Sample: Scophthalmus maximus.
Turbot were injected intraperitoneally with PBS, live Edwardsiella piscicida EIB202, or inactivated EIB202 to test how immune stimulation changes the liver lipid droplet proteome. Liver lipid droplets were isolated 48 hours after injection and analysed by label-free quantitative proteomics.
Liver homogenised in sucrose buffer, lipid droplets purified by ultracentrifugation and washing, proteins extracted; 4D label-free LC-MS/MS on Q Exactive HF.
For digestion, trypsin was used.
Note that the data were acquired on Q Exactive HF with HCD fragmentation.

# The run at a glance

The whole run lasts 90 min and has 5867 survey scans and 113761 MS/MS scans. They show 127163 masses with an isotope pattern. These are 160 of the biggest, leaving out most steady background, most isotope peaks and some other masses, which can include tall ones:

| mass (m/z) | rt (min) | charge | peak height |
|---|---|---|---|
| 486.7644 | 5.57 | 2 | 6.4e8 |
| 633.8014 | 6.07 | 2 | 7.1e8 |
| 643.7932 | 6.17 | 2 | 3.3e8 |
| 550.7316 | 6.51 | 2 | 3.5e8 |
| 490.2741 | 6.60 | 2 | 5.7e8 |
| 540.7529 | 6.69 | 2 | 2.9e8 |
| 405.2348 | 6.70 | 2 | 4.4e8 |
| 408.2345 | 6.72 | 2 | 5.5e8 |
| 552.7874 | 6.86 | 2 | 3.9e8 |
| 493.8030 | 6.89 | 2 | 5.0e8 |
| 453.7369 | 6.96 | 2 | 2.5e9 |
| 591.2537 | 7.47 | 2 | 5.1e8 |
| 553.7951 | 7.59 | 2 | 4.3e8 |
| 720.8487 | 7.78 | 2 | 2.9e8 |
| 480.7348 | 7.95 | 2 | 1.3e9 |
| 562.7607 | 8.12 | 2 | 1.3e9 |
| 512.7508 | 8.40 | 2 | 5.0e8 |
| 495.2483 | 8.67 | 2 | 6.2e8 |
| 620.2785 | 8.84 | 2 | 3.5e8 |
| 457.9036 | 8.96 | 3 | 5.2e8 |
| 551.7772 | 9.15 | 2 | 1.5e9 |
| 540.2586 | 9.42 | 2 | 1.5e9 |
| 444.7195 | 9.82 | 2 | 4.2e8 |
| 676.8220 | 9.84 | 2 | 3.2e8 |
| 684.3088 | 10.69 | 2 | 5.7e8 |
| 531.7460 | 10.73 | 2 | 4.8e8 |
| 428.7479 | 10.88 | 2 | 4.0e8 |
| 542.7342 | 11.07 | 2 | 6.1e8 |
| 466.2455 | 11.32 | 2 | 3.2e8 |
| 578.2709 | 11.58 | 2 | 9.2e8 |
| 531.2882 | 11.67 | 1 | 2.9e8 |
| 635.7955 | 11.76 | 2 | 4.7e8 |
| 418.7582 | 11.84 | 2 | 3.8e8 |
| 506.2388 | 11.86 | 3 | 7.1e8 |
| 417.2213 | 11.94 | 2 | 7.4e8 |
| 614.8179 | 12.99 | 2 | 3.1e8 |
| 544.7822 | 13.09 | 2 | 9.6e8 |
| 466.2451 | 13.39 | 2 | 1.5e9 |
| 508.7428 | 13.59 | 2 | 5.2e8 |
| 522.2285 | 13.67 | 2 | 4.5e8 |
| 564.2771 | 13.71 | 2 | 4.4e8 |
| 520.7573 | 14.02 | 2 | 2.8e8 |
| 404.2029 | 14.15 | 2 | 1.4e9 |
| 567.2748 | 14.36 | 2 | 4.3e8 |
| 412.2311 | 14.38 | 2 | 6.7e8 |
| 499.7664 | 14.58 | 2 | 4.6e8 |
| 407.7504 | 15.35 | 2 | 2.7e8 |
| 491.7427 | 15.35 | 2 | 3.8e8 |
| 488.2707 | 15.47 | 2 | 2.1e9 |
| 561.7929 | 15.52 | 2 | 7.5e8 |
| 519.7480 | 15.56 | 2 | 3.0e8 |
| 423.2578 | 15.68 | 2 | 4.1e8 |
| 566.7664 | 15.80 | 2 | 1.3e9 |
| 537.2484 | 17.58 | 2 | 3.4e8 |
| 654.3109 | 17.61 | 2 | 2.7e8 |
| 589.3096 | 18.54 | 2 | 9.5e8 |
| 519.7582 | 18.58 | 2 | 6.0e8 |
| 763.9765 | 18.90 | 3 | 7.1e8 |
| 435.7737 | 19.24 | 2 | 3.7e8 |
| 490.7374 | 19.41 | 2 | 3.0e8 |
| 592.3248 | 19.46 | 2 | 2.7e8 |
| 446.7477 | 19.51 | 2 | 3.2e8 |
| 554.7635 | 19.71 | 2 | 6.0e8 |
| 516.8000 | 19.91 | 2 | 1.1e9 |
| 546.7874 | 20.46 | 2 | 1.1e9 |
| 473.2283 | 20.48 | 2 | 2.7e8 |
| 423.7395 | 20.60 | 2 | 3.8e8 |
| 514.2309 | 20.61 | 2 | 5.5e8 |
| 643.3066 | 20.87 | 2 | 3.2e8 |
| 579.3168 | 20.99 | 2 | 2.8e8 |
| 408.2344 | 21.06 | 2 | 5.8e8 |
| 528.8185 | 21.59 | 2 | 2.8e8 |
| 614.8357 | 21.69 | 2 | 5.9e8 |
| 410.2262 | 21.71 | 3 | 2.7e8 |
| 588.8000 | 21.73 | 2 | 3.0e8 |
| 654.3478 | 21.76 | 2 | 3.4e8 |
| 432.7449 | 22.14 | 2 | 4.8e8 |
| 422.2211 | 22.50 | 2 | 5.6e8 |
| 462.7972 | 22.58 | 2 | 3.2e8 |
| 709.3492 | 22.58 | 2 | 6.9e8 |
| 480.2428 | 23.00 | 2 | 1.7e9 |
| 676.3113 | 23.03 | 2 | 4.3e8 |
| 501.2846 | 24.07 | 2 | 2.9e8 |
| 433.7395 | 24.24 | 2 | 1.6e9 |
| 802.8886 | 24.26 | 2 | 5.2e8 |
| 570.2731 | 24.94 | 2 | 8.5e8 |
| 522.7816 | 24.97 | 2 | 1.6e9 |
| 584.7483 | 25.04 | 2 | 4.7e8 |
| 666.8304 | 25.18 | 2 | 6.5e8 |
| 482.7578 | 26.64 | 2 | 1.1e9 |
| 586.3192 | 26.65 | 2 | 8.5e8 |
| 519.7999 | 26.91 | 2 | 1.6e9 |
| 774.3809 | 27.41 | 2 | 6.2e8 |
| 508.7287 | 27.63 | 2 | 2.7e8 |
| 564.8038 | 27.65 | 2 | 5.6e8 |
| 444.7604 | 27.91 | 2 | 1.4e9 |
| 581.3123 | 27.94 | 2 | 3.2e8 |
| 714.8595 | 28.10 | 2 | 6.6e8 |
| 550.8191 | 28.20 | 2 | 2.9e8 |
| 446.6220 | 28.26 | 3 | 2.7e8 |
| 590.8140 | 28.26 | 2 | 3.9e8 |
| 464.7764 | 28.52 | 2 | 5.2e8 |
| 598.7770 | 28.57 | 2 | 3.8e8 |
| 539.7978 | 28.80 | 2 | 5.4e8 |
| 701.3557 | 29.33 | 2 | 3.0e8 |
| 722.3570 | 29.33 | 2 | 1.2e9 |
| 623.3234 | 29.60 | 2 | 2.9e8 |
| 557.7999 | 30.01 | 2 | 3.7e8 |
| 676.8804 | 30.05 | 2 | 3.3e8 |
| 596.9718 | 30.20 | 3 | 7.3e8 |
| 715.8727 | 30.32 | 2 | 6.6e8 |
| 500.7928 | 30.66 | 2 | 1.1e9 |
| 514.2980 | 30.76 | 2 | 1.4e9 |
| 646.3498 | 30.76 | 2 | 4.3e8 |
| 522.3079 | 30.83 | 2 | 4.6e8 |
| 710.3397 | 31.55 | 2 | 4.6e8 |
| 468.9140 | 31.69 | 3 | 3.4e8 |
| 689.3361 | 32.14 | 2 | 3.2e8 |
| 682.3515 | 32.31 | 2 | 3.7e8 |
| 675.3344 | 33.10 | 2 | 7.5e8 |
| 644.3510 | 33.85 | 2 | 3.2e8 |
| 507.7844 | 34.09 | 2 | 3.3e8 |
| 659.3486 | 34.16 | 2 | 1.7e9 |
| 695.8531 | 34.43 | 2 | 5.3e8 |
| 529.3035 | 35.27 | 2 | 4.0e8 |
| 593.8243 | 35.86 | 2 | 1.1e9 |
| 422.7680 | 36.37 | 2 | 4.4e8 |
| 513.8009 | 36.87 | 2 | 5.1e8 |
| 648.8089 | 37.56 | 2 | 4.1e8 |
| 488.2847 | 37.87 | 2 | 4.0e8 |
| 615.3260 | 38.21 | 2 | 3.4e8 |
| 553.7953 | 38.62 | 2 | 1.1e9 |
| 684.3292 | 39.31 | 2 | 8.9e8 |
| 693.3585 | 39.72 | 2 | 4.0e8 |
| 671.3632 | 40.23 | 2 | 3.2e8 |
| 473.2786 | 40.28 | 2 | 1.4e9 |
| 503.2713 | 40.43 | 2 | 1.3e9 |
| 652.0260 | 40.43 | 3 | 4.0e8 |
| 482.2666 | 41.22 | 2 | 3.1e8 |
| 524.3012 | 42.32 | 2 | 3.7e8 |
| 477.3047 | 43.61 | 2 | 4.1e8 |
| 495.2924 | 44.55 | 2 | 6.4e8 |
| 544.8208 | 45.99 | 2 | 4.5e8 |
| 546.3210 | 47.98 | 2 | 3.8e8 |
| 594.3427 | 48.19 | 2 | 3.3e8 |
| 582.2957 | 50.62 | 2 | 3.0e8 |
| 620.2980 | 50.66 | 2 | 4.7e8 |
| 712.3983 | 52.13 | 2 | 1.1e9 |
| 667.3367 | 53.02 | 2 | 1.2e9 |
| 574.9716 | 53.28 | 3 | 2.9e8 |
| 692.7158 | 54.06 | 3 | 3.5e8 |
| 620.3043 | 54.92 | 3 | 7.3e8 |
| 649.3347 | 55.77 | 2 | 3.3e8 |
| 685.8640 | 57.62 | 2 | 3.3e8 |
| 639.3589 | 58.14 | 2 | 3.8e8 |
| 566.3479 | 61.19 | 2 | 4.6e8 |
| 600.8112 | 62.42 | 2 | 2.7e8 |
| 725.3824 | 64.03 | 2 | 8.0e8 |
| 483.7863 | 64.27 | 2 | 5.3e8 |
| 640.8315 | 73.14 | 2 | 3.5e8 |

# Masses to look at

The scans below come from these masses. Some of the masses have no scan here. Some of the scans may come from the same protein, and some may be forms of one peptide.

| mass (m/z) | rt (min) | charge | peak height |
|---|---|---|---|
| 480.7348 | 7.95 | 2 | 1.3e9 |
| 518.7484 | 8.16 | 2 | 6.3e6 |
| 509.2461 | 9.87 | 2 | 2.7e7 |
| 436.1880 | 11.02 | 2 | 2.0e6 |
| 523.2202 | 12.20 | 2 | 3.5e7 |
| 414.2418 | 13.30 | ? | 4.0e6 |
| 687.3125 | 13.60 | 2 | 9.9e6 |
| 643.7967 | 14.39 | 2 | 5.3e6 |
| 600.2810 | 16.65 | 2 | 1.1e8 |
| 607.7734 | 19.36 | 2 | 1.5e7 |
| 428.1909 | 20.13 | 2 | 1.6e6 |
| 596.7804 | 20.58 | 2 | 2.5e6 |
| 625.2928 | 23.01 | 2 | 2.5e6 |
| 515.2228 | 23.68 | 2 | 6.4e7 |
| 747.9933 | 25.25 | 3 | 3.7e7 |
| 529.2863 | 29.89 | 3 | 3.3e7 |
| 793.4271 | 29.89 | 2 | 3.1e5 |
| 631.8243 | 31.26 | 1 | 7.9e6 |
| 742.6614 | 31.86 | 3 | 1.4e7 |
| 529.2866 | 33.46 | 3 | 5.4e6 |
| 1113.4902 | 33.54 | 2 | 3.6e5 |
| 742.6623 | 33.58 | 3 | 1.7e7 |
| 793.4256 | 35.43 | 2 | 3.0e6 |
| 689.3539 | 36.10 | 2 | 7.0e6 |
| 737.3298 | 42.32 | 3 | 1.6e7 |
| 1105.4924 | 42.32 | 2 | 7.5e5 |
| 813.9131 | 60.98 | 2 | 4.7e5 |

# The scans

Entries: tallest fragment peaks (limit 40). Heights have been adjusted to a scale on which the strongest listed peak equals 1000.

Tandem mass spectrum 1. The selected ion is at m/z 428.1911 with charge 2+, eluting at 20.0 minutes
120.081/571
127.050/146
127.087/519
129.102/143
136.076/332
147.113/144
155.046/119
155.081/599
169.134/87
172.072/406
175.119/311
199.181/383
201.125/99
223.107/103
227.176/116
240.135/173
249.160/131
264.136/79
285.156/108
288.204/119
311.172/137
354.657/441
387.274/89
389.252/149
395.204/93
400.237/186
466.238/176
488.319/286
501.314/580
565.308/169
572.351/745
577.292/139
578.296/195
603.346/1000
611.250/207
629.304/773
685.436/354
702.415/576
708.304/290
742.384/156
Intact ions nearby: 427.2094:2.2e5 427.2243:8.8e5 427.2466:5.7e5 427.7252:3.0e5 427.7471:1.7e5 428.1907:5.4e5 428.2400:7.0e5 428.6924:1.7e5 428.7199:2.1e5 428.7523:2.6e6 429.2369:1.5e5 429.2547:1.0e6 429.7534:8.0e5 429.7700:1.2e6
Shortlist:
  FPMDSMK - possible
Protein: Keratin 8 (LOC118316376, A0A8D2ZVV4) (or a close relative), if the peptide is right
Marked peaks:
120.081 F immonium
129.102 y1-H2O
147.113 y1
354.657 y6(2+)
611.250 y5
708.304 y6

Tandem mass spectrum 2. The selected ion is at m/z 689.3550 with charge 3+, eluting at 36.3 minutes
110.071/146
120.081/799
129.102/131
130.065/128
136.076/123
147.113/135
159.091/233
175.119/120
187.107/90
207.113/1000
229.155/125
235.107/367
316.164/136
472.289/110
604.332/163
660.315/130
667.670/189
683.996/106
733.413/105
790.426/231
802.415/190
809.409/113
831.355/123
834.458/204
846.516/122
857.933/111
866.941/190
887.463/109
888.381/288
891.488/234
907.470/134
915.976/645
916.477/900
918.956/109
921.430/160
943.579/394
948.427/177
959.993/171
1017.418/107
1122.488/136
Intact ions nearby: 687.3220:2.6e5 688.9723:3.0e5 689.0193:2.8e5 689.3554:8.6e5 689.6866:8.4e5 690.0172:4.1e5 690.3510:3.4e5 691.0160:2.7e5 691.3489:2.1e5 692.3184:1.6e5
Shortlist: unidentified

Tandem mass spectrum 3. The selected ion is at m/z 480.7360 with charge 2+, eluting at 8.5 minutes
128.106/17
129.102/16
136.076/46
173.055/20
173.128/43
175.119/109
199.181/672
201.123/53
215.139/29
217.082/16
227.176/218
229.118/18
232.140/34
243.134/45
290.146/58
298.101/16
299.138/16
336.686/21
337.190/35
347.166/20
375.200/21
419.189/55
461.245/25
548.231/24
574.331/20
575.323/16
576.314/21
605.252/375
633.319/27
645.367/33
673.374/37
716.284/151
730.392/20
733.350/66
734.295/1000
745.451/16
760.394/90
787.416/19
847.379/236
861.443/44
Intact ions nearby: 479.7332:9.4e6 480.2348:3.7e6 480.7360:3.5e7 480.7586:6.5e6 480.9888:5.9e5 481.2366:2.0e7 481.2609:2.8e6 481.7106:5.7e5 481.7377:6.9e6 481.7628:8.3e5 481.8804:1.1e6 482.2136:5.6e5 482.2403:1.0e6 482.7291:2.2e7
Shortlist:
  LLEGEEDR - confident
Protein: Keratin 8 (LOC118316376, A0A8D2ZVV4) (or a close relative)
Marked peaks:
175.119 y1
199.181 a2
215.139 int. LE-CO
227.176 b2
243.134 int. LE
290.146 y2
419.189 y3
548.231 y4
605.252 y5
716.284 y6-H2O
734.295 y6
847.379 y7

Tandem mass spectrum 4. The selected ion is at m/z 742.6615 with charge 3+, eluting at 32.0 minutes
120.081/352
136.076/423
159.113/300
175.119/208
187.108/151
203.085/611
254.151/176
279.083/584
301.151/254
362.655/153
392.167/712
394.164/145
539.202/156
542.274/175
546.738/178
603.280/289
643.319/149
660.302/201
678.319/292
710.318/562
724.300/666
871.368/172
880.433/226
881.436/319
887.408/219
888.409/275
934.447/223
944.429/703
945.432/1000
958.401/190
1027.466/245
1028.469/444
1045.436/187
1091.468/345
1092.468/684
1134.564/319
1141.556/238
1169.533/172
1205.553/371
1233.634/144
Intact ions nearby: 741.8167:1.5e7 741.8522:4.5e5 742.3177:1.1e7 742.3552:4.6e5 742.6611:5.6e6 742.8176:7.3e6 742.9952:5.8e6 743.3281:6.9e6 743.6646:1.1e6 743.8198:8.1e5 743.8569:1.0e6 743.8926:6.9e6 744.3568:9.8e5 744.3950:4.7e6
Shortlist:
  SVNISQQSSSYSSFPM[Oxidation]DSMK - possible
  SVNISQQSSSYSSFPMDSM[Oxidation]K - possible
Protein: Keratin 8 (LOC118316376, A0A8D2ZVV4) (or a close relative)
Marked peaks, taking the likeliest candidate:
120.081 F immonium
136.076 Y immonium
159.113 a2
187.108 b2
301.151 b3
362.655 y6(2+)
392.167 int. FPM[Oxidation]
660.302 y6-CH4SO
724.300 y6
871.368 y7
958.401 y8
1045.436 y9

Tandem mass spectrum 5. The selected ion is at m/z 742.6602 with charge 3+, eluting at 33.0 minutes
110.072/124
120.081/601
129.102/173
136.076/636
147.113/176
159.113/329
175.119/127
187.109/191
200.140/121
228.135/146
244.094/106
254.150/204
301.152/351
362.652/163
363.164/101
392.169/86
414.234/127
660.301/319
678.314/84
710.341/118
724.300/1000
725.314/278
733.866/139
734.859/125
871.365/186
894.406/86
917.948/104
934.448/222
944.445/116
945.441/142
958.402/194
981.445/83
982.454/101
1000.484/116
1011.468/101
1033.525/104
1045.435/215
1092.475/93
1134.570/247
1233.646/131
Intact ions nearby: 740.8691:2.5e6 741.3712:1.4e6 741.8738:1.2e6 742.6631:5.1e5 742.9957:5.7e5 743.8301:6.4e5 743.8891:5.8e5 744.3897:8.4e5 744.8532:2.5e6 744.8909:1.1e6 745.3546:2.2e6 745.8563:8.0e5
Shortlist:
  SVNISQQSSSYSSFPM[Oxidation]DSMK - possible
  SVNISQQSSSYSSFPMDSM[Oxidation]K - unlikely
Protein: Keratin 8 (LOC118316376, A0A8D2ZVV4) (or a close relative)
Marked peaks, taking the likeliest candidate:
120.081 F immonium
129.102 y1-H2O
136.076 Y immonium
147.113 y1
159.113 a2
187.109 b2
200.140 int. NI-CO
228.135 int. NI
301.152 b3
362.652 y6(2+)
414.234 b4
660.301 y6-CH4SO
724.300 y6
871.365 y7
894.406 y8-CH4SO
958.402 y8
1000.484 b10-H2O
1045.435 y9

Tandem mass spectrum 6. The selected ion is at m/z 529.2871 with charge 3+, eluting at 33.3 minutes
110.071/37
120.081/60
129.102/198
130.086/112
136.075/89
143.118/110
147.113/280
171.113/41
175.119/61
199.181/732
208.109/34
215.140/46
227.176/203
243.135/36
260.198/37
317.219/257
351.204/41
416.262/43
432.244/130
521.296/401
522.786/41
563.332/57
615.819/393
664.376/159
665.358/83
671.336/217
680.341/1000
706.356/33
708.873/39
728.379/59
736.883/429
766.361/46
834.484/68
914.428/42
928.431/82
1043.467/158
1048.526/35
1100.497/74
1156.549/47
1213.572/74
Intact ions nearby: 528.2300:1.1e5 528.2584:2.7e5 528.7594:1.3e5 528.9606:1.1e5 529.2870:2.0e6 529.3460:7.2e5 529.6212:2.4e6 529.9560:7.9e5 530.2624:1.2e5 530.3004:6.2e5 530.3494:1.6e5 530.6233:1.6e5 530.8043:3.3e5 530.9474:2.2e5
Shortlist:
  LLEGEEDRLVN[Deamidated]GIK - confident
Protein: Keratin 8 (LOC118316376, A0A8D2ZVV4) (or a close relative)
Marked peaks:
129.102 y1-H2O
130.086 y1-NH3
143.118 int. GI-CO
147.113 y1
171.113 int. GI
199.181 a2
215.140 int. LE-CO
227.176 b2
243.135 int. LE
260.198 y2
317.219 y3
432.244 y4
522.786 y9(2+)
615.819 y11(2+)
680.341 y12(2+)
736.883 y13(2+)

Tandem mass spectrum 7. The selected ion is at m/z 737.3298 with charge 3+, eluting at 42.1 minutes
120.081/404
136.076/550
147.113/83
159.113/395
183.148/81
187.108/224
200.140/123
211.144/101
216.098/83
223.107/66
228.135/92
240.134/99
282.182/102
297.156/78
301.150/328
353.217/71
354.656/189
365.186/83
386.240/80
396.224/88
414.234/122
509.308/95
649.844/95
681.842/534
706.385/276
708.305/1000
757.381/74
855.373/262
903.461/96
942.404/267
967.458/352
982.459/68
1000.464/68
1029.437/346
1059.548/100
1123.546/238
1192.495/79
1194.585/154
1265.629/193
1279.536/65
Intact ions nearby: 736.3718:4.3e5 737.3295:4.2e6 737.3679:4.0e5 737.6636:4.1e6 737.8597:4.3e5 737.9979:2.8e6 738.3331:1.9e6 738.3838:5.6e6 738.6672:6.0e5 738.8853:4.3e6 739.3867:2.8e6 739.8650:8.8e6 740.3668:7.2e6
Shortlist:
  SVNISQQSSSYSSFPMDSMK - confident
Protein: Keratin 8 (LOC118316376, A0A8D2ZVV4) (or a close relative)
Marked peaks:
120.081 F immonium
136.076 Y immonium
147.113 y1
159.113 a2
187.108 b2
200.140 int. NI-CO
216.098 int. SQ
228.135 int. NI
301.150 b3
354.656 y6(2+)
365.186 y3
386.240 a4
396.224 b4-H2O
414.234 b4
708.305 y6
757.381 b7
855.373 y7
942.404 y8
1000.464 b10-H2O
1029.437 y9
1192.495 y10
1279.536 y11

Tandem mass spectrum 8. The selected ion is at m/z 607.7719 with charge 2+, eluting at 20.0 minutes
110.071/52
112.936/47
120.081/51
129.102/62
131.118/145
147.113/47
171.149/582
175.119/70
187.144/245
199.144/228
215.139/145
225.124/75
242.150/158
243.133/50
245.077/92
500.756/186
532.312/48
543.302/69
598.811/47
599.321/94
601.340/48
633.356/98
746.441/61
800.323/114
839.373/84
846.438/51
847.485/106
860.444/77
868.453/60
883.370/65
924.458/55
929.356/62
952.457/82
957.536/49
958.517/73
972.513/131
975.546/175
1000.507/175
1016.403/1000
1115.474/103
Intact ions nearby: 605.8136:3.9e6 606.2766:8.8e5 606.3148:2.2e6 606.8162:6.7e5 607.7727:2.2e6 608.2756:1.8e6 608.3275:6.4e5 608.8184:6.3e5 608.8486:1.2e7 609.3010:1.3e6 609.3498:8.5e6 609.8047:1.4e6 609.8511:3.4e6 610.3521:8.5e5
Shortlist:
  VVSESSEVIED with a sodium ion in place of a proton (+21.982 Da) (unlocalised) - probable
Protein: Keratin 8 (LOC118316376, A0A8D2ZVV4) (or a close relative)
Marked peaks:
171.149 a2
199.144 b2
215.139 int. IE-CO
225.124 int. IE-H2O
243.133 int. IE
245.077 y2-H2O
800.323 y7
839.373 b8
924.458 a9
929.356 y8
952.457 b9
1016.403 y9
1115.474 y10

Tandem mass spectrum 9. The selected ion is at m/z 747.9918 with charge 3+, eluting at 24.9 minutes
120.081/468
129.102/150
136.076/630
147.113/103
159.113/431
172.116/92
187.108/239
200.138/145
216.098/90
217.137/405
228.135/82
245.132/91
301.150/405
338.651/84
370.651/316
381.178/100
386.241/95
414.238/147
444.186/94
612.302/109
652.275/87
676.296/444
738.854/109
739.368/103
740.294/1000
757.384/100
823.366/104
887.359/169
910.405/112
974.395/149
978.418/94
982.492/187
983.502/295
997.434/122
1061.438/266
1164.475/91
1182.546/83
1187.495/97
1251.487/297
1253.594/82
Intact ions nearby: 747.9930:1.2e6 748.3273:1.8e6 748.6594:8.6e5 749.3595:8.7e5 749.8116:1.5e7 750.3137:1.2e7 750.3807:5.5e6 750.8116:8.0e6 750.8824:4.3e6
Compared with scan 7, the neutral mass is about 31.99 Da heavier. The peaks in common include that scan's b2, b3, b4, b7 and y1. Shifted by that mass, divided by the ion's charge: scan 7's y6 to 740.294, y6(2+) to 370.651, y7 to 887.359, y8 to 974.395, y9 to 1061.438.
Shortlist:
  SVNISQQSSSYSSFPM[Oxidation]DSM[Oxidation]K - confident
Protein: Keratin 8 (LOC118316376, A0A8D2ZVV4) (or a close relative)
Marked peaks:
120.081 F immonium
129.102 y1-H2O
136.076 Y immonium
147.113 y1
159.113 a2
187.108 b2
200.138 int. NI-CO
216.098 int. SQ
228.135 int. NI
301.150 b3
338.651 y6-CH4SO(2+)
370.651 y6(2+)
381.178 y3
386.241 a4
414.238 b4
444.186 y7(2+)
612.302 b6-NH3
676.296 y6-CH4SO
739.368 b7-H2O
740.294 y6
757.384 b7
823.366 y7-CH4SO
887.359 y7
974.395 y8
997.434 y9-CH4SO
1061.438 y9

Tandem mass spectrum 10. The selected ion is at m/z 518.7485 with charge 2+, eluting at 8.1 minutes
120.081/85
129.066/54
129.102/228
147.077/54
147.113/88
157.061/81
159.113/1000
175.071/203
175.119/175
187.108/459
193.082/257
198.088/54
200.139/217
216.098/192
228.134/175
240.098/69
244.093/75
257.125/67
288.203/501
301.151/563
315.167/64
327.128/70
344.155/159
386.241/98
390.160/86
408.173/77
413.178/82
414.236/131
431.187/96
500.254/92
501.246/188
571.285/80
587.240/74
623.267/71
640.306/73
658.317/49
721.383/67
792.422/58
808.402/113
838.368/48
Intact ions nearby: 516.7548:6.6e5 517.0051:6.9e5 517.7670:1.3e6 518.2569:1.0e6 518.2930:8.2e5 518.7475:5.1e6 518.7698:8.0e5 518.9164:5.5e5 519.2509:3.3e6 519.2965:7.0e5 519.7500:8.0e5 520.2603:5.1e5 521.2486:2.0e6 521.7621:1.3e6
Compared with scan 7, this peptide measures about 1173.49 Da lighter. Shared peaks include scan 7's b2, b3 and b4.
Shortlist:
  SVNISQQSSS - confident
Protein: Keratin 8 (LOC118316376, A0A8D2ZVV4) (or a close relative)
Marked peaks:
159.113 a2
175.071 y2-H2O
187.108 b2
193.082 y2
198.088 int. SQ-H2O
200.139 int. NI-CO
216.098 int. SQ
228.134 int. NI
257.125 int. QQ
301.151 b3
315.167 int. NIS
344.155 int. SQQ
386.241 a4
390.160 y4-H2O
408.173 y4
414.236 b4
431.187 int. SQQS
623.267 y6

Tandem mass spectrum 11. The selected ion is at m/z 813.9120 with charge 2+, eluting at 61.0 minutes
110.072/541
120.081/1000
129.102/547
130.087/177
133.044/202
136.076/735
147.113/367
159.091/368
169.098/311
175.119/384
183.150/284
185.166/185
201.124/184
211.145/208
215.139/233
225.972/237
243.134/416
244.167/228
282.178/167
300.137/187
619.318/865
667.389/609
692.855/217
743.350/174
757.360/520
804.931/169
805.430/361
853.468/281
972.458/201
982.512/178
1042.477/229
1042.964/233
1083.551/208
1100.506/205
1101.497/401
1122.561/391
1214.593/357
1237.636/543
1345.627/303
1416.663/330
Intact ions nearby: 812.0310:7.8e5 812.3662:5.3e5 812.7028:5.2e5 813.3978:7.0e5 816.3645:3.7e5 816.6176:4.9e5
Shortlist:
  ELFPGTEWPNPAIR - probable
Protein: RNA-binding protein 15 (RBM15, A0A8D3BAL6)
Marked peaks:
120.081 F immonium
159.091 W immonium
169.098 int. PA
175.119 y1
215.139 a2
243.134 b2
619.318 y11(2+)
667.389 y6
692.855 y12(2+)
853.468 y7
982.512 y8
1083.551 y9
1122.561 y10-H2O
1237.636 y11

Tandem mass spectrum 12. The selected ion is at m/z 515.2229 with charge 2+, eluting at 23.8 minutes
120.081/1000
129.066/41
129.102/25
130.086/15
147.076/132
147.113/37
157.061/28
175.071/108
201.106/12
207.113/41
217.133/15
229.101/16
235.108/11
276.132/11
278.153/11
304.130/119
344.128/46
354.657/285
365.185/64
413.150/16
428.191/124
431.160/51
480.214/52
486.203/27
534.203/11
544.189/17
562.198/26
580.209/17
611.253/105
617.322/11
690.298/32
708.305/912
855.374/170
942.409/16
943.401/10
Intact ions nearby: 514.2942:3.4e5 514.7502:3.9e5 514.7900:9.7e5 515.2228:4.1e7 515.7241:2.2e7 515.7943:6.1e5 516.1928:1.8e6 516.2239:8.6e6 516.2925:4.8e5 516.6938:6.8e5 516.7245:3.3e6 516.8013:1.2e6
Compared with scan 7, this peptide measures about 1180.54 Da lighter. Shared peaks include scan 7's y1, y3, y6, y6(2+), y7 and y8.
Shortlist:
  SSFPMDSMK - confident
Protein: Keratin 8 (LOC118316376, A0A8D2ZVV4) (or a close relative)
Marked peaks:
120.081 F immonium
129.102 y1-H2O
130.086 y1-NH3
147.076 a2
147.113 y1
157.061 b2-H2O
175.071 b2
201.106 int. PM-CO
207.113 int. SF-CO
229.101 int. PM
235.108 int. SF
278.153 y2
304.130 b3-H2O
344.128 int. PMD
354.657 y6(2+)
365.185 y3
428.191 y7(2+)
431.160 int. PMDS
480.214 y4
562.198 int. PMDSM
611.253 y5
690.298 y6-H2O
708.305 y6
855.374 y7
942.409 y8

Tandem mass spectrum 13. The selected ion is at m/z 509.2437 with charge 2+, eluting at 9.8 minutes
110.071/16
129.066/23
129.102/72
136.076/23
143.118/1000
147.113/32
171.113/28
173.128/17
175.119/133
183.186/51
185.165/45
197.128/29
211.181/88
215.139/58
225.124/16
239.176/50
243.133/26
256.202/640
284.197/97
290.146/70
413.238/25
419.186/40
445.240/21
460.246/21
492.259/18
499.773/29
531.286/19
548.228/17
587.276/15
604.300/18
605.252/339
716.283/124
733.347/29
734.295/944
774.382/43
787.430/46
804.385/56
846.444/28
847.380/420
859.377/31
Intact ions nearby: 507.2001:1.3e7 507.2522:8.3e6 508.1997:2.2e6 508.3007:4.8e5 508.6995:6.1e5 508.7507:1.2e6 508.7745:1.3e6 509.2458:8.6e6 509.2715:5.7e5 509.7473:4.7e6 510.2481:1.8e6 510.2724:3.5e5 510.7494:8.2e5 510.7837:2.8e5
Against scan 3, the neutral mass is about 57.02 Da heavier. Recurring here: scan 3's y1, y2, y3, y4, y5, y6 and y7. Moved by the same mass: that scan's b2 to 284.197.
Shortlist:
  [Carbamidomethyl]-LLEGEEDR - probable
Protein: Keratin 8 (LOC118316376, A0A8D2ZVV4) (or a close relative)
Marked peaks:
143.118 a1
171.113 b1
175.119 y1
215.139 int. LE-CO
225.124 int. LE-H2O
243.133 int. LE
256.202 a2
284.197 b2
290.146 y2
413.238 b3
419.186 y3
548.228 y4
605.252 y5
716.283 y6-H2O
734.295 y6
847.380 y7

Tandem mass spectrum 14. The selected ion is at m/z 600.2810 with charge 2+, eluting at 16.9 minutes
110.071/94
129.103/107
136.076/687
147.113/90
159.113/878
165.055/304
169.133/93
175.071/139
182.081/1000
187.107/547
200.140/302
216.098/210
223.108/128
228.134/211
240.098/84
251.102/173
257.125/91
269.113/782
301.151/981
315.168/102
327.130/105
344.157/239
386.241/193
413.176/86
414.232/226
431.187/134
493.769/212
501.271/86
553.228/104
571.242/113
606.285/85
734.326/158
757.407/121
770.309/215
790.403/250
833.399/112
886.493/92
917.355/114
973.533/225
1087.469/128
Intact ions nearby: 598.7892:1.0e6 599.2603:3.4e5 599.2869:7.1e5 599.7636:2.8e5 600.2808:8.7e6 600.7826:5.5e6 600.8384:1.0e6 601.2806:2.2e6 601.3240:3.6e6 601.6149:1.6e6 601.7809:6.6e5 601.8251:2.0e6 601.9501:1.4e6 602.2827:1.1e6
Compared with scan 10, this peptide measures about 163.06 Da heavier. The peaks in common include scan 10's b2, b3 and b4.
Shortlist:
  SVNISQQSSSY - confident
Protein: Keratin 8 (LOC118316376, A0A8D2ZVV4) (or a close relative)
Marked peaks:
136.076 Y immonium
159.113 a2
175.071 int. SS
182.081 y1
187.107 b2
200.140 int. NI-CO
216.098 int. SQ
228.134 int. NI
251.102 y2-H2O
257.125 int. QQ
269.113 y2
301.151 b3
315.168 int. NIS
344.157 int. SQQ
386.241 a4
414.232 b4
431.187 int. SQQS
501.271 b5
553.228 y5-H2O

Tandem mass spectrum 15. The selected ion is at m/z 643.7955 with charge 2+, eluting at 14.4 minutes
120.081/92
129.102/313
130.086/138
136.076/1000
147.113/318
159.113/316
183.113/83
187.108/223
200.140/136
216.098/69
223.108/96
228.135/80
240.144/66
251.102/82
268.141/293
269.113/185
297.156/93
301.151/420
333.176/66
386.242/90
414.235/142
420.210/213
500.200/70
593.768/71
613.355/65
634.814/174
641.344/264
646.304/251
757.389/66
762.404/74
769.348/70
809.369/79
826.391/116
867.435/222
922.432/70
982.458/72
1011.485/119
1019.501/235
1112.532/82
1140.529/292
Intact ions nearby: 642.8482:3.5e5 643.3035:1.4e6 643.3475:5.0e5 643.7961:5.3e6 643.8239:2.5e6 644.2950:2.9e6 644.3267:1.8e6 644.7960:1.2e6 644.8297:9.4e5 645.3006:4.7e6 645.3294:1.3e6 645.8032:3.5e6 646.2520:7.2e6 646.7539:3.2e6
Relative to scan 14, this peptide measures about 87.03 Da heavier. Recurring here: scan 14's b2, b3 and b4. Moved by the same mass: that scan's y1 to 269.113 (y2 here).
Shortlist:
  SVNISQQSSSYS - likely
Protein: Keratin 8 (LOC118316376, A0A8D2ZVV4) (or a close relative), if the peptide is right
Marked peaks:
136.076 Y immonium
159.113 a2
187.108 b2
251.102 y2-H2O
269.113 y2
301.151 b3
386.242 a4
414.235 b4
757.389 b7

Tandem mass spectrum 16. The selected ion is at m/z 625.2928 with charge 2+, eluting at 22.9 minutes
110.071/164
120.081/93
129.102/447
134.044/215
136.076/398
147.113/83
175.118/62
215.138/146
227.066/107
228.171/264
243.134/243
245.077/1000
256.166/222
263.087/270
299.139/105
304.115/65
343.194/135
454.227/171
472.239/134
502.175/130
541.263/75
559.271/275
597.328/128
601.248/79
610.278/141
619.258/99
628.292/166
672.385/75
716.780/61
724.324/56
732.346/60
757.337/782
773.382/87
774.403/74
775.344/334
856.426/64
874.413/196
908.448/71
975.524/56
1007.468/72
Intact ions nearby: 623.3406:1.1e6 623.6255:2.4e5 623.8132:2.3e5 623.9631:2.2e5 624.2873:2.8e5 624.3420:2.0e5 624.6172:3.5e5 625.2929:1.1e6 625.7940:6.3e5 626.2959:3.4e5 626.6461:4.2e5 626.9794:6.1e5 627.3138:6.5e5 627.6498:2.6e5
Shortlist:
  [Carbamidomethyl]-VVSESSEVIED - likely
Protein: Keratin 8 (LOC118316376, A0A8D2ZVV4) (or a close relative), if the peptide is right
Marked peaks:
129.102 a1
134.044 y1
215.138 int. IE-CO
228.171 a2
243.134 int. IE
245.077 y2-H2O
256.166 b2
263.087 y2
304.115 int. SES
343.194 b3
454.227 b4-H2O
472.239 b4
541.263 b5-H2O
559.271 b5
628.292 b6-H2O
757.337 b7-H2O
775.344 b7
874.413 b8

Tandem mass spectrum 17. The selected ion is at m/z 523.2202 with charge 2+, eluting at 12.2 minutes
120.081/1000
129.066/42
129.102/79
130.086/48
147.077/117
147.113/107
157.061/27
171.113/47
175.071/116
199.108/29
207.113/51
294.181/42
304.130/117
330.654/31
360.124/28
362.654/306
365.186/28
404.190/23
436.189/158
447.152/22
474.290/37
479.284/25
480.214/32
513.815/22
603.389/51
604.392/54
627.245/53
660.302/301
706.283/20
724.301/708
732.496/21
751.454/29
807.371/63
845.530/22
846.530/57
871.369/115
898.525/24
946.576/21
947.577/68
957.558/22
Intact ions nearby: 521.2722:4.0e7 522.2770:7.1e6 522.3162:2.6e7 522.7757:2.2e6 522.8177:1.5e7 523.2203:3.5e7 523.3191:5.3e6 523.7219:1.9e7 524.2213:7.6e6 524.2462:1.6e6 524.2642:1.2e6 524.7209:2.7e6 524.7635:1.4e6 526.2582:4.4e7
Compared with scan 12, the neutral mass is about 15.99 Da heavier. Recurring here: that scan's b2, y1, y3 and y4. Moved by the same mass, divided by the ion's charge: scan 12's y5 to 627.245, y6 to 724.301, y6(2+) to 362.654, y7 to 871.369, y7(2+) to 436.189.
Shortlist:
  SSFPM[Oxidation]DSMK - confident
Protein: Keratin 8 (LOC118316376, A0A8D2ZVV4) (or a close relative)
Marked peaks:
120.081 F immonium
129.102 y1-H2O
130.086 y1-NH3
147.077 a2
147.113 y1
157.061 b2-H2O
175.071 b2
304.130 b3-H2O
330.654 y6-CH4SO(2+)
360.124 int. PM[Oxidation]D
362.654 y6(2+)
365.186 y3
404.190 y7-CH4SO(2+)
436.189 y7(2+)
447.152 int. PM[Oxidation]DS
480.214 y4
627.245 y5
660.302 y6-CH4SO
724.301 y6
807.371 y7-CH4SO
871.369 y7

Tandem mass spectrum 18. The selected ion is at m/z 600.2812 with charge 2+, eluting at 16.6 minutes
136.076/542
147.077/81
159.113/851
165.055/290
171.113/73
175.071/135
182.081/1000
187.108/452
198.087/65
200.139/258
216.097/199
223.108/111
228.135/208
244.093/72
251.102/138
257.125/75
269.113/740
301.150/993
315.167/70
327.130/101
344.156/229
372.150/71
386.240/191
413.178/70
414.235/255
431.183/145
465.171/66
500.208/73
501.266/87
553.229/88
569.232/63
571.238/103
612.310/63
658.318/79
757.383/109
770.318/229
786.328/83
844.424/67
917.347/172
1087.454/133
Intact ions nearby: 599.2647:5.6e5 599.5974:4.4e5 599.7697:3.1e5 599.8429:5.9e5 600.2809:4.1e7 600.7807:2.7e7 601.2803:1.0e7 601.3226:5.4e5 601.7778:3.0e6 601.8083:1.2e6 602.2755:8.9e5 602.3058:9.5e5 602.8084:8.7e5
The same precursor as scan 14 and at about the same time. Shared peaks include that scan's b2, b3, b4, b5, y1 and y2.
Shortlist:
  SVNISQQSSSY - confident
Protein: Keratin 8 (LOC118316376, A0A8D2ZVV4) (or a close relative)
Marked peaks:
136.076 Y immonium
147.077 int. SS-CO
159.113 a2
175.071 int. SS
182.081 y1
187.108 b2
198.087 int. SQ-H2O
200.139 int. NI-CO
216.097 int. SQ
228.135 int. NI
251.102 y2-H2O
257.125 int. QQ
269.113 y2
301.150 b3
315.167 int. NIS
344.156 int. SQQ
386.240 a4
414.235 b4
501.266 b5
553.229 y5-H2O
571.238 y5
757.383 b7
786.328 y7

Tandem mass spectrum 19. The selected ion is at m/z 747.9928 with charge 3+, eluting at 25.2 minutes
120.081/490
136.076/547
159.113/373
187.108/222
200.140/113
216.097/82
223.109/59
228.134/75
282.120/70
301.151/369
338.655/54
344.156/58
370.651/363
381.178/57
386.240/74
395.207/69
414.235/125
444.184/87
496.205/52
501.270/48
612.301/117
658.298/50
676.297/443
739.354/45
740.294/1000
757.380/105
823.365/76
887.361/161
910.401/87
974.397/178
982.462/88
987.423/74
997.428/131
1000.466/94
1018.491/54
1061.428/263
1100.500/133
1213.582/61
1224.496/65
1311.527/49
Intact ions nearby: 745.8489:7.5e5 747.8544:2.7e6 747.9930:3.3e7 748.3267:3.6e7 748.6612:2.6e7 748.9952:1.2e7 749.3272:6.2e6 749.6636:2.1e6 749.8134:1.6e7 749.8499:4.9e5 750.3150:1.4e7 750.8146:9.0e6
The same precursor as scan 9 and at about the same time. Shared peaks include scan 9's b7, y3, y6, y6(2+), y7, y7(2+), y8 and y9.
Shortlist:
  SVNISQQSSSYSSFPM[Oxidation]DSM[Oxidation]K - confident
Protein: Keratin 8 (LOC118316376, A0A8D2ZVV4) (or a close relative)
Marked peaks:
120.081 F immonium
136.076 Y immonium
159.113 a2
187.108 b2
200.140 int. NI-CO
216.097 int. SQ
228.134 int. NI
301.151 b3
338.655 y6-CH4SO(2+)
344.156 int. SQQ
370.651 y6(2+)
381.178 y3
386.240 a4
414.235 b4
444.184 y7(2+)
496.205 y4
501.270 b5
612.301 b6-NH3
676.297 y6-CH4SO
740.294 y6
757.380 b7
823.365 y7-CH4SO
887.361 y7
910.401 y8-CH4SO
974.397 y8
997.428 y9-CH4SO
1000.466 b10-H2O
1018.491 b10
1061.428 y9
1224.496 y10
1311.527 y11

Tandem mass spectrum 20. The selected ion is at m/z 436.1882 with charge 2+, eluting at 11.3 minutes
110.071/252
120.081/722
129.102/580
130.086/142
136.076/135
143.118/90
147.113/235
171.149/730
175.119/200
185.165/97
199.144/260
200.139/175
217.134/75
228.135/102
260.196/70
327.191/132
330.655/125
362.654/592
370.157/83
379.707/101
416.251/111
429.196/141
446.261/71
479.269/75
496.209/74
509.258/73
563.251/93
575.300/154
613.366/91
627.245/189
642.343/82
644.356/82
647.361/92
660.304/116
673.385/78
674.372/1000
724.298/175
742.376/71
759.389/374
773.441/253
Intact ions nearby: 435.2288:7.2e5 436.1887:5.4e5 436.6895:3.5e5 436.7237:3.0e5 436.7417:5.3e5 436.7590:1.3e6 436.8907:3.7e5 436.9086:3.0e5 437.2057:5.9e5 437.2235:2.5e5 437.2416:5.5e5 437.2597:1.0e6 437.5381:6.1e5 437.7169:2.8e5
Compared with scan 17, this peptide measures about 174.06 Da lighter. Shared peaks include scan 17's y1, y5, y6 and y6(2+).
Shortlist:
  FPMDSM[Oxidation]K - probable
  FPM[Oxidation]DSMK - unlikely
Protein: Keratin 8 (LOC118316376, A0A8D2ZVV4) (or a close relative)
Marked peaks, taking the likeliest candidate:
120.081 F immonium
129.102 y1-H2O
130.086 y1-NH3
147.113 y1
217.134 a2
330.655 y6-CH4SO(2+)
362.654 y6(2+)
496.209 y4
563.251 y5-CH4SO
627.245 y5
660.304 y6-CH4SO
724.298 y6

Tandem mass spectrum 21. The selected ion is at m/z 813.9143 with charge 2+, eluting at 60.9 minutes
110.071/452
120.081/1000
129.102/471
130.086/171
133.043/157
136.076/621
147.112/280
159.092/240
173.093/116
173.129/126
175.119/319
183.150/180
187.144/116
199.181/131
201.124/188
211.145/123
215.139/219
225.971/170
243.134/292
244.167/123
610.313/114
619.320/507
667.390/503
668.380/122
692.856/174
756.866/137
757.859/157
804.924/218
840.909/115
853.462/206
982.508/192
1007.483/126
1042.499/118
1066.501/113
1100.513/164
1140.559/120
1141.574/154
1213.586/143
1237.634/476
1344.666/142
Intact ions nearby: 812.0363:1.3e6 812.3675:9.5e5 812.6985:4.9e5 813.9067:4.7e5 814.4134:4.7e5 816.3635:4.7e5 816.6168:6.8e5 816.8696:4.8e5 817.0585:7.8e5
The same precursor as scan 11 and at about the same time. The peaks in common include scan 11's b2, y1, y6, y7, y8, y11, y11(2+) and y12(2+).
Shortlist:
  ELFPGTEWPNPAIR - confident
Protein: RNA-binding protein 15 (RBM15, A0A8D3BAL6)
Marked peaks:
120.081 F immonium
159.092 W immonium
175.119 y1
215.139 a2
243.134 b2
610.313 y11-H2O(2+)
619.320 y11(2+)
667.390 y6
692.856 y12(2+)
853.462 y7
982.508 y8
1237.634 y11

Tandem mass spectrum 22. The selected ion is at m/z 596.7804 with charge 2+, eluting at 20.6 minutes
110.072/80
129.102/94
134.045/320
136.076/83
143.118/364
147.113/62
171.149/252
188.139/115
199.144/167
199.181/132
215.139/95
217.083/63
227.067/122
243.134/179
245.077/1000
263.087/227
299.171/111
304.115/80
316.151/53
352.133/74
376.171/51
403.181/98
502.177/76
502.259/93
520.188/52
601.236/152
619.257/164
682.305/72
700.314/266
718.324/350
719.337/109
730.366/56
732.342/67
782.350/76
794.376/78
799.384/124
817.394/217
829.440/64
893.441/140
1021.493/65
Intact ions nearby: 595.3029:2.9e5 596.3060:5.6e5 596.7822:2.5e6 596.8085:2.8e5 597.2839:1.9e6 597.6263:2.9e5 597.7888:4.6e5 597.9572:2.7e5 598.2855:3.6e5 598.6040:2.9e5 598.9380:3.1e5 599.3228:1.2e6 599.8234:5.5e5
Shortlist:
  VVSESSEVIED - confident
Protein: Keratin 8 (LOC118316376, A0A8D2ZVV4) (or a close relative)
Marked peaks:
134.045 y1
171.149 a2
199.144 b2
215.139 int. IE-CO
217.083 int. SE
243.134 int. IE
245.077 y2-H2O
263.087 y2
304.115 int. SES
316.151 int. VSE
376.171 y3
403.181 int. VSES
700.314 b7-H2O
718.324 b7
799.384 b8-H2O
817.394 b8

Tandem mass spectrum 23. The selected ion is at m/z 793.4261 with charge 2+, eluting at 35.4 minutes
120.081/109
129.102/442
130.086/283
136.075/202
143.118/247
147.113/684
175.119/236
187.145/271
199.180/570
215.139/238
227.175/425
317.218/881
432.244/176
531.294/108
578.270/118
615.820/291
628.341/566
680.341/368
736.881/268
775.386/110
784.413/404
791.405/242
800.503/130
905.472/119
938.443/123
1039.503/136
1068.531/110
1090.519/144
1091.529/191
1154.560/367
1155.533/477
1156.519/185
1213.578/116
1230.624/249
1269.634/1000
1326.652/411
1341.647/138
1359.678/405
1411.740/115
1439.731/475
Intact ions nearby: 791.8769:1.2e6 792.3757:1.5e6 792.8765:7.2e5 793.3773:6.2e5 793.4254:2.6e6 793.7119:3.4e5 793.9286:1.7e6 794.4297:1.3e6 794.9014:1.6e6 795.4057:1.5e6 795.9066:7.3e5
The same neutral mass as scan 6, at another charge, but 2 min later. Shared peaks include scan 6's b2, y1, y3, y4, y11(2+), y12(2+) and y13(2+).
Shortlist:
  LLEGEEDRLVN[Deamidated]GIK - confident
Protein: Keratin 8 (LOC118316376, A0A8D2ZVV4) (or a close relative)
Marked peaks:
129.102 y1-H2O
130.086 y1-NH3
147.113 y1
199.180 a2
227.175 b2
317.218 y3
432.244 y4
615.820 y11(2+)
680.341 y12(2+)
736.881 y13(2+)
784.413 parent-H2O(2+)
800.503 y7
1230.624 y11
1269.634 b11
1326.652 b12
1359.678 y12
1411.740 a13
1439.731 b13

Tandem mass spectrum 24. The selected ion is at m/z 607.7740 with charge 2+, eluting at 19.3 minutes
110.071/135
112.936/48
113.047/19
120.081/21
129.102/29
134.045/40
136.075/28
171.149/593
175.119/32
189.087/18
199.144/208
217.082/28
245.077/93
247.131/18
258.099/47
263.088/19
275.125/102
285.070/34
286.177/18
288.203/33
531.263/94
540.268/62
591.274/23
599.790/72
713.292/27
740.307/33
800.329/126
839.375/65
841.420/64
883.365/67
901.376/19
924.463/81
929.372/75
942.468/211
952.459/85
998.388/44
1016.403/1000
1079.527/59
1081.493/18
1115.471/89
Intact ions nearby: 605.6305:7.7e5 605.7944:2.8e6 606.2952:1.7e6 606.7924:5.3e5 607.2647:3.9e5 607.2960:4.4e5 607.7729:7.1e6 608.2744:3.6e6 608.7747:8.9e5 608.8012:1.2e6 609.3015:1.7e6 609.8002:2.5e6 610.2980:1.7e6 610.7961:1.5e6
The same precursor as scan 8. Recurring here: scan 8's b2, b8, b9, y7, y8, y9 and y10.
Shortlist:
  VVSESSEVIED with a sodium ion in place of a proton (+21.982 Da); the site is not settled - probable
Protein: Keratin 8 (LOC118316376, A0A8D2ZVV4) (or a close relative)
Marked peaks:
134.045 y1
171.149 a2
189.087 int. SE-CO
199.144 b2
217.082 int. SE
245.077 y2-H2O
263.088 y2
286.177 b3
713.292 y6
740.307 b7
800.329 y7
839.375 b8
924.463 a9
929.372 y8
952.459 b9
998.388 y9-H2O
1016.403 y9
1081.493 b10
1115.471 y10

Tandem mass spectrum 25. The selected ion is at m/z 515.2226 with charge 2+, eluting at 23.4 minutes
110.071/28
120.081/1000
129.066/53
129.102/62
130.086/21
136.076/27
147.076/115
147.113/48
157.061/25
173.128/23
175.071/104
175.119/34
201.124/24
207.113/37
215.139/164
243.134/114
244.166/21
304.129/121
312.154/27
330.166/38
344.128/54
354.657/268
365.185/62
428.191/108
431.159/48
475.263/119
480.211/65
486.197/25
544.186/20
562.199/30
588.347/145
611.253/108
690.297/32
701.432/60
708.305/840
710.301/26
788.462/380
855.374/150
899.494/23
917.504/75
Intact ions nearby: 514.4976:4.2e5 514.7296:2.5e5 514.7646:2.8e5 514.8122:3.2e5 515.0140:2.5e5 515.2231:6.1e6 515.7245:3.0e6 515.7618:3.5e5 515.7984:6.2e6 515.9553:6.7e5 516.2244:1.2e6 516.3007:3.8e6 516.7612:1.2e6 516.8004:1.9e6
The same precursor as scan 12 and at about the same time. Recurring here: scan 12's y1, y3, y4, y5, y6, y6(2+), y7 and y7(2+).
Shortlist:
  SSFPMDSMK - confident
Protein: Keratin 8 (LOC118316376, A0A8D2ZVV4) (or a close relative)
Marked peaks:
120.081 F immonium
129.102 y1-H2O
130.086 y1-NH3
147.076 a2
147.113 y1
157.061 b2-H2O
175.071 b2
304.129 b3-H2O
344.128 int. PMD
354.657 y6(2+)
365.185 y3
428.191 y7(2+)
431.159 int. PMDS
480.211 y4
562.199 int. PMDSM
611.253 y5
690.297 y6-H2O
708.305 y6
855.374 y7

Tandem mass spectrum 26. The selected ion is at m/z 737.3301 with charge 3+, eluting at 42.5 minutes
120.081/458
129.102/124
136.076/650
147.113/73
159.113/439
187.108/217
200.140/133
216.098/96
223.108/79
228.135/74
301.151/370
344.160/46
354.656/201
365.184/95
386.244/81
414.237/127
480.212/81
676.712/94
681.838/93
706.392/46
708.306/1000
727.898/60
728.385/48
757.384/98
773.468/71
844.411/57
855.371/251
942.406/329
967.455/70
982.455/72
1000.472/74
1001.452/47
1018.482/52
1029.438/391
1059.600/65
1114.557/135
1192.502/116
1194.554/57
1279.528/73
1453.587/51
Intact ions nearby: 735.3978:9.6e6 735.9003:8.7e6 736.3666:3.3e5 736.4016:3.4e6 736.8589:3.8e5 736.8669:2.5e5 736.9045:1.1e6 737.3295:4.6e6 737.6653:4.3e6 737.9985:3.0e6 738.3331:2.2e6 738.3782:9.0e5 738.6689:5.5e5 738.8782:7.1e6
The same precursor as scan 7 and at about the same time. Shared peaks include that scan's y3, y6, y6(2+), y7, y8, y9, y10 and y11.
Shortlist:
  SVNISQQSSSYSSFPMDSMK - confident
Protein: Keratin 8 (LOC118316376, A0A8D2ZVV4) (or a close relative)
Marked peaks:
120.081 F immonium
129.102 y1-H2O
136.076 Y immonium
147.113 y1
159.113 a2
187.108 b2
200.140 int. NI-CO
216.098 int. SQ
228.135 int. NI
301.151 b3
354.656 y6(2+)
365.184 y3
414.237 b4
480.212 y4
708.306 y6
757.384 b7
844.411 b8
855.371 y7
942.406 y8
1000.472 b10-H2O
1001.452 b10-NH3
1018.482 b10
1029.438 y9
1192.502 y10
1279.528 y11
1453.587 y13

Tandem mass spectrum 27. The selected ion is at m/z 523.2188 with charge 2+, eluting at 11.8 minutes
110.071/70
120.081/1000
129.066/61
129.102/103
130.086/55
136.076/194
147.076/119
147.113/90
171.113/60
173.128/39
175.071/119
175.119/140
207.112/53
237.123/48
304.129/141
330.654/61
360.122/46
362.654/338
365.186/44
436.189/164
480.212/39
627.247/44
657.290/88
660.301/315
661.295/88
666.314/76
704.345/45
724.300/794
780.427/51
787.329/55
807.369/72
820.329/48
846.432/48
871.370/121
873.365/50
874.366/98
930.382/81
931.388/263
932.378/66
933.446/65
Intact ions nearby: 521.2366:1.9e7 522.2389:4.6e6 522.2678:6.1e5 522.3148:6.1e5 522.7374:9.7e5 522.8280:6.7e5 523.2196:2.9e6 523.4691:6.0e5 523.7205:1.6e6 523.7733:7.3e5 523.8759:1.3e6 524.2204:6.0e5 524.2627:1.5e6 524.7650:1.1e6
The same precursor as scan 17 and at about the same time. The peaks in common include scan 17's y1, y3, y4, y5, y6, y6(2+), y7 and y7(2+).
Shortlist:
  SSFPM[Oxidation]DSMK - probable
Protein: Keratin 8 (LOC118316376, A0A8D2ZVV4) (or a close relative)
Marked peaks:
120.081 F immonium
129.102 y1-H2O
130.086 y1-NH3
147.076 a2
147.113 y1
175.071 b2
304.129 b3-H2O
330.654 y6-CH4SO(2+)
360.122 int. PM[Oxidation]D
362.654 y6(2+)
365.186 y3
436.189 y7(2+)
480.212 y4
627.247 y5
660.301 y6-CH4SO
724.300 y6
807.369 y7-CH4SO
871.370 y7

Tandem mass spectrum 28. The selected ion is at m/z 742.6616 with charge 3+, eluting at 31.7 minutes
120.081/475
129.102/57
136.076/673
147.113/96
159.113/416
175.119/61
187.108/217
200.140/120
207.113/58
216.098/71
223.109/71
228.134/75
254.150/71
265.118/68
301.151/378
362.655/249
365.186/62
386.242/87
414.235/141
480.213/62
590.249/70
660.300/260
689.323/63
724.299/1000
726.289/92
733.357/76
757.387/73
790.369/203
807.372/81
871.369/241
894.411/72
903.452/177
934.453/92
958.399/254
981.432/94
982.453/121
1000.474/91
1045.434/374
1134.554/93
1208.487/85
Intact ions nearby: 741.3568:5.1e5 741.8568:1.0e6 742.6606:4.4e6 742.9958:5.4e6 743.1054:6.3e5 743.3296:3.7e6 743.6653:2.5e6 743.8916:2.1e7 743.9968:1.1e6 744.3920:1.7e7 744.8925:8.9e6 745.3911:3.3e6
Compared with scan 9, the neutral mass is about 15.99 Da lighter. The peaks in common include that scan's b2, b3, b4, b7 and y1. Moved by the same mass, divided by the ion's charge: that scan's y3 to 365.186, y6 to 724.299, y6(2+) to 362.655, y7 to 871.369, y8 to 958.399.
Shortlist:
  SVNISQQSSSYSSFPM[Oxidation]DSMK - confident
Protein: Keratin 8 (LOC118316376, A0A8D2ZVV4) (or a close relative)
Marked peaks:
120.081 F immonium
129.102 y1-H2O
136.076 Y immonium
147.113 y1
159.113 a2
187.108 b2
200.140 int. NI-CO
216.098 int. SQ
228.134 int. NI
301.151 b3
362.655 y6(2+)
365.186 y3
386.242 a4
414.235 b4
480.213 y4
660.300 y6-CH4SO
724.299 y6
726.289 y13-H2O(2+)
757.387 b7
807.372 y7-CH4SO
871.369 y7
958.399 y8
981.432 y9-CH4SO
1000.474 b10-H2O
1045.434 y9
1208.487 y10

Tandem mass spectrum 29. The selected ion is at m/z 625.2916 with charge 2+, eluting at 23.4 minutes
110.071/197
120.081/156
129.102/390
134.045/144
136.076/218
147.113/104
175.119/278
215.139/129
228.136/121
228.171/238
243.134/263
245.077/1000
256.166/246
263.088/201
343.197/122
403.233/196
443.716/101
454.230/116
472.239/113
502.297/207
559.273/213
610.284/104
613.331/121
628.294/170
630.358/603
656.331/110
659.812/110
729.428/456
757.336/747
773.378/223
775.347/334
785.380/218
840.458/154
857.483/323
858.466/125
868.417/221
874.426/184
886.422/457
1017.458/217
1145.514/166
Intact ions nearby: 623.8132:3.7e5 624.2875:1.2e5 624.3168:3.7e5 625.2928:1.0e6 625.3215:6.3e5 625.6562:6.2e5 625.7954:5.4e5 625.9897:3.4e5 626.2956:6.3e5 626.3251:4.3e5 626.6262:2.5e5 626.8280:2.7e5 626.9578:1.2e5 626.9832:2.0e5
Compared with scan 22, this peptide measures about 57.02 Da heavier. Shared peaks include scan 22's y1 and y2. Shifted by that mass: scan 22's b2 to 256.166, b7 to 775.347.
Shortlist:
  [Carbamidomethyl]-VVSESSEVIED - likely
Protein: Keratin 8 (LOC118316376, A0A8D2ZVV4) (or a close relative), if the peptide is right
Marked peaks:
129.102 a1
134.045 y1
215.139 int. IE-CO
228.171 a2
243.134 int. IE
245.077 y2-H2O
256.166 b2
263.088 y2
343.197 b3
454.230 b4-H2O
472.239 b4
559.273 b5
628.294 b6-H2O
757.336 b7-H2O
775.347 b7

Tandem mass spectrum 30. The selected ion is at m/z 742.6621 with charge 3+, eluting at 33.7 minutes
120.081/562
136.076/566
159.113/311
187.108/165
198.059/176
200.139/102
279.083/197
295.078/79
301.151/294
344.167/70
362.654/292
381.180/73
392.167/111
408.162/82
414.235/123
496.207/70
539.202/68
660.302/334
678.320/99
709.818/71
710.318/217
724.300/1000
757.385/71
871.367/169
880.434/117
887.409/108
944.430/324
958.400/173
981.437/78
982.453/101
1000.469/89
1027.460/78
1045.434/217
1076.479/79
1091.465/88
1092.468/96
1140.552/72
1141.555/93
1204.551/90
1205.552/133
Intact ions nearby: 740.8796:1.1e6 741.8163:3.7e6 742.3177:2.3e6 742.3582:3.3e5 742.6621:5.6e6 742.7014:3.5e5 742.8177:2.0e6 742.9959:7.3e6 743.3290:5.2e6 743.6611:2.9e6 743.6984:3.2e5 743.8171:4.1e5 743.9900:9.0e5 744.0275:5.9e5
The same precursor as scan 28, but 2 min later. A modification may sit on another residue here, which would move the fragments between the two sites. The peaks in common include scan 28's b3, b4, b7, y6, y6(2+), y7, y8 and y9.
Shortlist:
  SVNISQQSSSYSSFPMDSM[Oxidation]K - confident
Protein: Keratin 8 (LOC118316376, A0A8D2ZVV4) (or a close relative)
Marked peaks:
120.081 F immonium
136.076 Y immonium
159.113 a2
187.108 b2
301.151 b3
362.654 y6(2+)
381.180 y3
414.235 b4
496.207 y4
660.302 y6-CH4SO
724.300 y6
757.385 b7
871.367 y7
958.400 y8
981.437 y9-CH4SO
1000.469 b10-H2O
1045.434 y9

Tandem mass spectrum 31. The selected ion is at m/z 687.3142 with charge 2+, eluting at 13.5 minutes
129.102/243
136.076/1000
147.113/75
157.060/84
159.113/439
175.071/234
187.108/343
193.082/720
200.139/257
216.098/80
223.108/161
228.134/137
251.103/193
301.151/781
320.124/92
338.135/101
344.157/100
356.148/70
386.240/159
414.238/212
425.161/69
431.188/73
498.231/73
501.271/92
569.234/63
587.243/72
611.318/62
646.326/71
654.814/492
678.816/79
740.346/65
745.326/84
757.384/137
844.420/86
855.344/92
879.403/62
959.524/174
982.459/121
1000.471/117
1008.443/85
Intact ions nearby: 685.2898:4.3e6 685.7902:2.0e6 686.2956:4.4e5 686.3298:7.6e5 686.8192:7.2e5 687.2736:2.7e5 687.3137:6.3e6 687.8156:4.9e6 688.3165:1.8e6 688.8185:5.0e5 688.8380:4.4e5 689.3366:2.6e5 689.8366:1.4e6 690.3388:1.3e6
Relative to scan 18, the neutral mass is about 174.07 Da heavier. Shared peaks include scan 18's b2, b3, b4, b5 and b7. Moved by the same mass: that scan's y1 to 356.148 (y3 here).
Shortlist:
  SVNISQQSSSYSS - confident
Protein: Keratin 8 (LOC118316376, A0A8D2ZVV4) (or a close relative)
Marked peaks:
136.076 Y immonium
159.113 a2
175.071 y2-H2O
187.108 b2
193.082 y2
200.139 int. NI-CO
216.098 int. SQ
223.108 int. SY-CO
228.134 int. NI
251.103 int. SY
301.151 b3
338.135 y3-H2O
344.157 int. SQQ
356.148 y3
386.240 a4
414.238 b4
425.161 y4-H2O
431.188 int. SQQS
501.271 b5
611.318 b6-H2O
740.346 b7-NH3
757.384 b7
844.420 b8
855.344 y8-H2O
1000.471 b10-H2O

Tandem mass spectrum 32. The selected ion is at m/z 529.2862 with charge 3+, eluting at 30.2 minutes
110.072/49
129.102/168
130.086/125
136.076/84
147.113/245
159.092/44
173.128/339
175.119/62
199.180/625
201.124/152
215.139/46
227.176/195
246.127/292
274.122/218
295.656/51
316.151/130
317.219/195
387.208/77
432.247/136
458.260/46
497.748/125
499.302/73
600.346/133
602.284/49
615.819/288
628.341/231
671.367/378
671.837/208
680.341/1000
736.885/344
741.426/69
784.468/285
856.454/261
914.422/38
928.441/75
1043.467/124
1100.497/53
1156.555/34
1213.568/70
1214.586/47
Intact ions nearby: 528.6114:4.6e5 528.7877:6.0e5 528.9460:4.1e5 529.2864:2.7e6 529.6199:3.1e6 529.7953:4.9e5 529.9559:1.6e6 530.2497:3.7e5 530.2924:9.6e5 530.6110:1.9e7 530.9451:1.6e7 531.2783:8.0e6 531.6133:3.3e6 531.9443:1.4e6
The same neutral mass as scan 23, at another charge, but 5 min earlier. The peaks in common include that scan's b2, y1, y3, y4, y11(2+), y12(2+) and y13(2+).
Shortlist:
  LLEGEEDRLVN[Deamidated]GIK - confident
Protein: Keratin 8 (LOC118316376, A0A8D2ZVV4) (or a close relative)
Marked peaks:
129.102 y1-H2O
130.086 y1-NH3
147.113 y1
199.180 a2
227.176 b2
317.219 y3
432.247 y4
615.819 y11(2+)
680.341 y12(2+)
736.885 y13(2+)

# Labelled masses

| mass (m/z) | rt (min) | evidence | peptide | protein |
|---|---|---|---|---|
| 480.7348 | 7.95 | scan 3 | LLEGEEDR | Keratin 8 (A0A8D2ZVV4) (or a close relative) |
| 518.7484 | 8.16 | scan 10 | SVNISQQSSS | Keratin 8 (A0A8D2ZVV4) (or a close relative) |
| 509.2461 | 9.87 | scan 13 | [Carbamidomethyl]-LLEGEEDR | Keratin 8 (A0A8D2ZVV4) (or a close relative) |
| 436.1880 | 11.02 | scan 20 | FPMDSM[Oxidation]K (site uncertain) | Keratin 8 (A0A8D2ZVV4) (or a close relative) |
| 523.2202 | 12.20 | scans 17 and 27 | SSFPM[Oxidation]DSMK | Keratin 8 (A0A8D2ZVV4) (or a close relative) |
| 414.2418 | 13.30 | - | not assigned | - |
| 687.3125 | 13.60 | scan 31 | SVNISQQSSSYSS | Keratin 8 (A0A8D2ZVV4) (or a close relative) |
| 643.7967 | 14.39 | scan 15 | SVNISQQSSSYS (uncertain) | Keratin 8 (A0A8D2ZVV4) (or a close relative), if the peptide is right |
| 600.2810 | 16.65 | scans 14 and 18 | SVNISQQSSSY | Keratin 8 (A0A8D2ZVV4) (or a close relative) |
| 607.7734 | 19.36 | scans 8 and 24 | VVSESSEVIED with a sodium ion in place of a proton (+21.982 Da); the site is not settled | Keratin 8 (A0A8D2ZVV4) (or a close relative) |
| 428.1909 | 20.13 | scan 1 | FPMDSMK (only a guess) | Keratin 8 (A0A8D2ZVV4) (or a close relative), if the peptide is right |
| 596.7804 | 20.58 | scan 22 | VVSESSEVIED | Keratin 8 (A0A8D2ZVV4) (or a close relative) |
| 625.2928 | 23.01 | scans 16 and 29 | [Carbamidomethyl]-VVSESSEVIED (uncertain) | Keratin 8 (A0A8D2ZVV4) (or a close relative), if the peptide is right |
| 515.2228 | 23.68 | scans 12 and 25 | SSFPMDSMK | Keratin 8 (A0A8D2ZVV4) (or a close relative) |
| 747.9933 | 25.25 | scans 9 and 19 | SVNISQQSSSYSSFPM[Oxidation]DSM[Oxidation]K | Keratin 8 (A0A8D2ZVV4) (or a close relative) |
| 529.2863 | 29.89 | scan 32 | LLEGEEDRLVN[Deamidated]GIK | Keratin 8 (A0A8D2ZVV4) (or a close relative) |
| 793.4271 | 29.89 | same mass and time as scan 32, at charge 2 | LLEGEEDRLVN[Deamidated]GIK | Keratin 8 (A0A8D2ZVV4) (or a close relative) |
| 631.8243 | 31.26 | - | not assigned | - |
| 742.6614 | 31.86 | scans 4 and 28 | SVNISQQSSSYSSFPM[Oxidation]DSMK | Keratin 8 (A0A8D2ZVV4) (or a close relative) |
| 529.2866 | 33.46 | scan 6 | LLEGEEDRLVN[Deamidated]GIK | Keratin 8 (A0A8D2ZVV4) (or a close relative) |
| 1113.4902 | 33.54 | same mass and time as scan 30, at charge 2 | SVNISQQSSSYSSFPMDSM[Oxidation]K | Keratin 8 (A0A8D2ZVV4) (or a close relative) |
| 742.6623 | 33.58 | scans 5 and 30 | SVNISQQSSSYSSFPMDSM[Oxidation]K | Keratin 8 (A0A8D2ZVV4) (or a close relative) |
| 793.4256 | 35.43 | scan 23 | LLEGEEDRLVN[Deamidated]GIK | Keratin 8 (A0A8D2ZVV4) (or a close relative) |
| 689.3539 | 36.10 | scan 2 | not assigned | - |
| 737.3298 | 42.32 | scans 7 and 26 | SVNISQQSSSYSSFPMDSMK | Keratin 8 (A0A8D2ZVV4) (or a close relative) |
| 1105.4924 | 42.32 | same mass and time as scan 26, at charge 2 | SVNISQQSSSYSSFPMDSMK | Keratin 8 (A0A8D2ZVV4) (or a close relative) |
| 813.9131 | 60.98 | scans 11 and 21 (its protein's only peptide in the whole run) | ELFPGTEWPNPAIR | RBM15 (rests on one peptide) |

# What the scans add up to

- Scans 3, 4, 5, 6, 7, 8, 9, 10, 12, 13, 14, 17, 18, 19, 20, 22, 23, 24, 25, 26, 27, 28, 30, 31 and 32: 9 peptides of Keratin 8 (LOC118316376, A0A8D2ZVV4). These scans cover residues 521-554 and 629-639 of its 639 residues. Scans 1, 15, 16 and 29 may belong here too.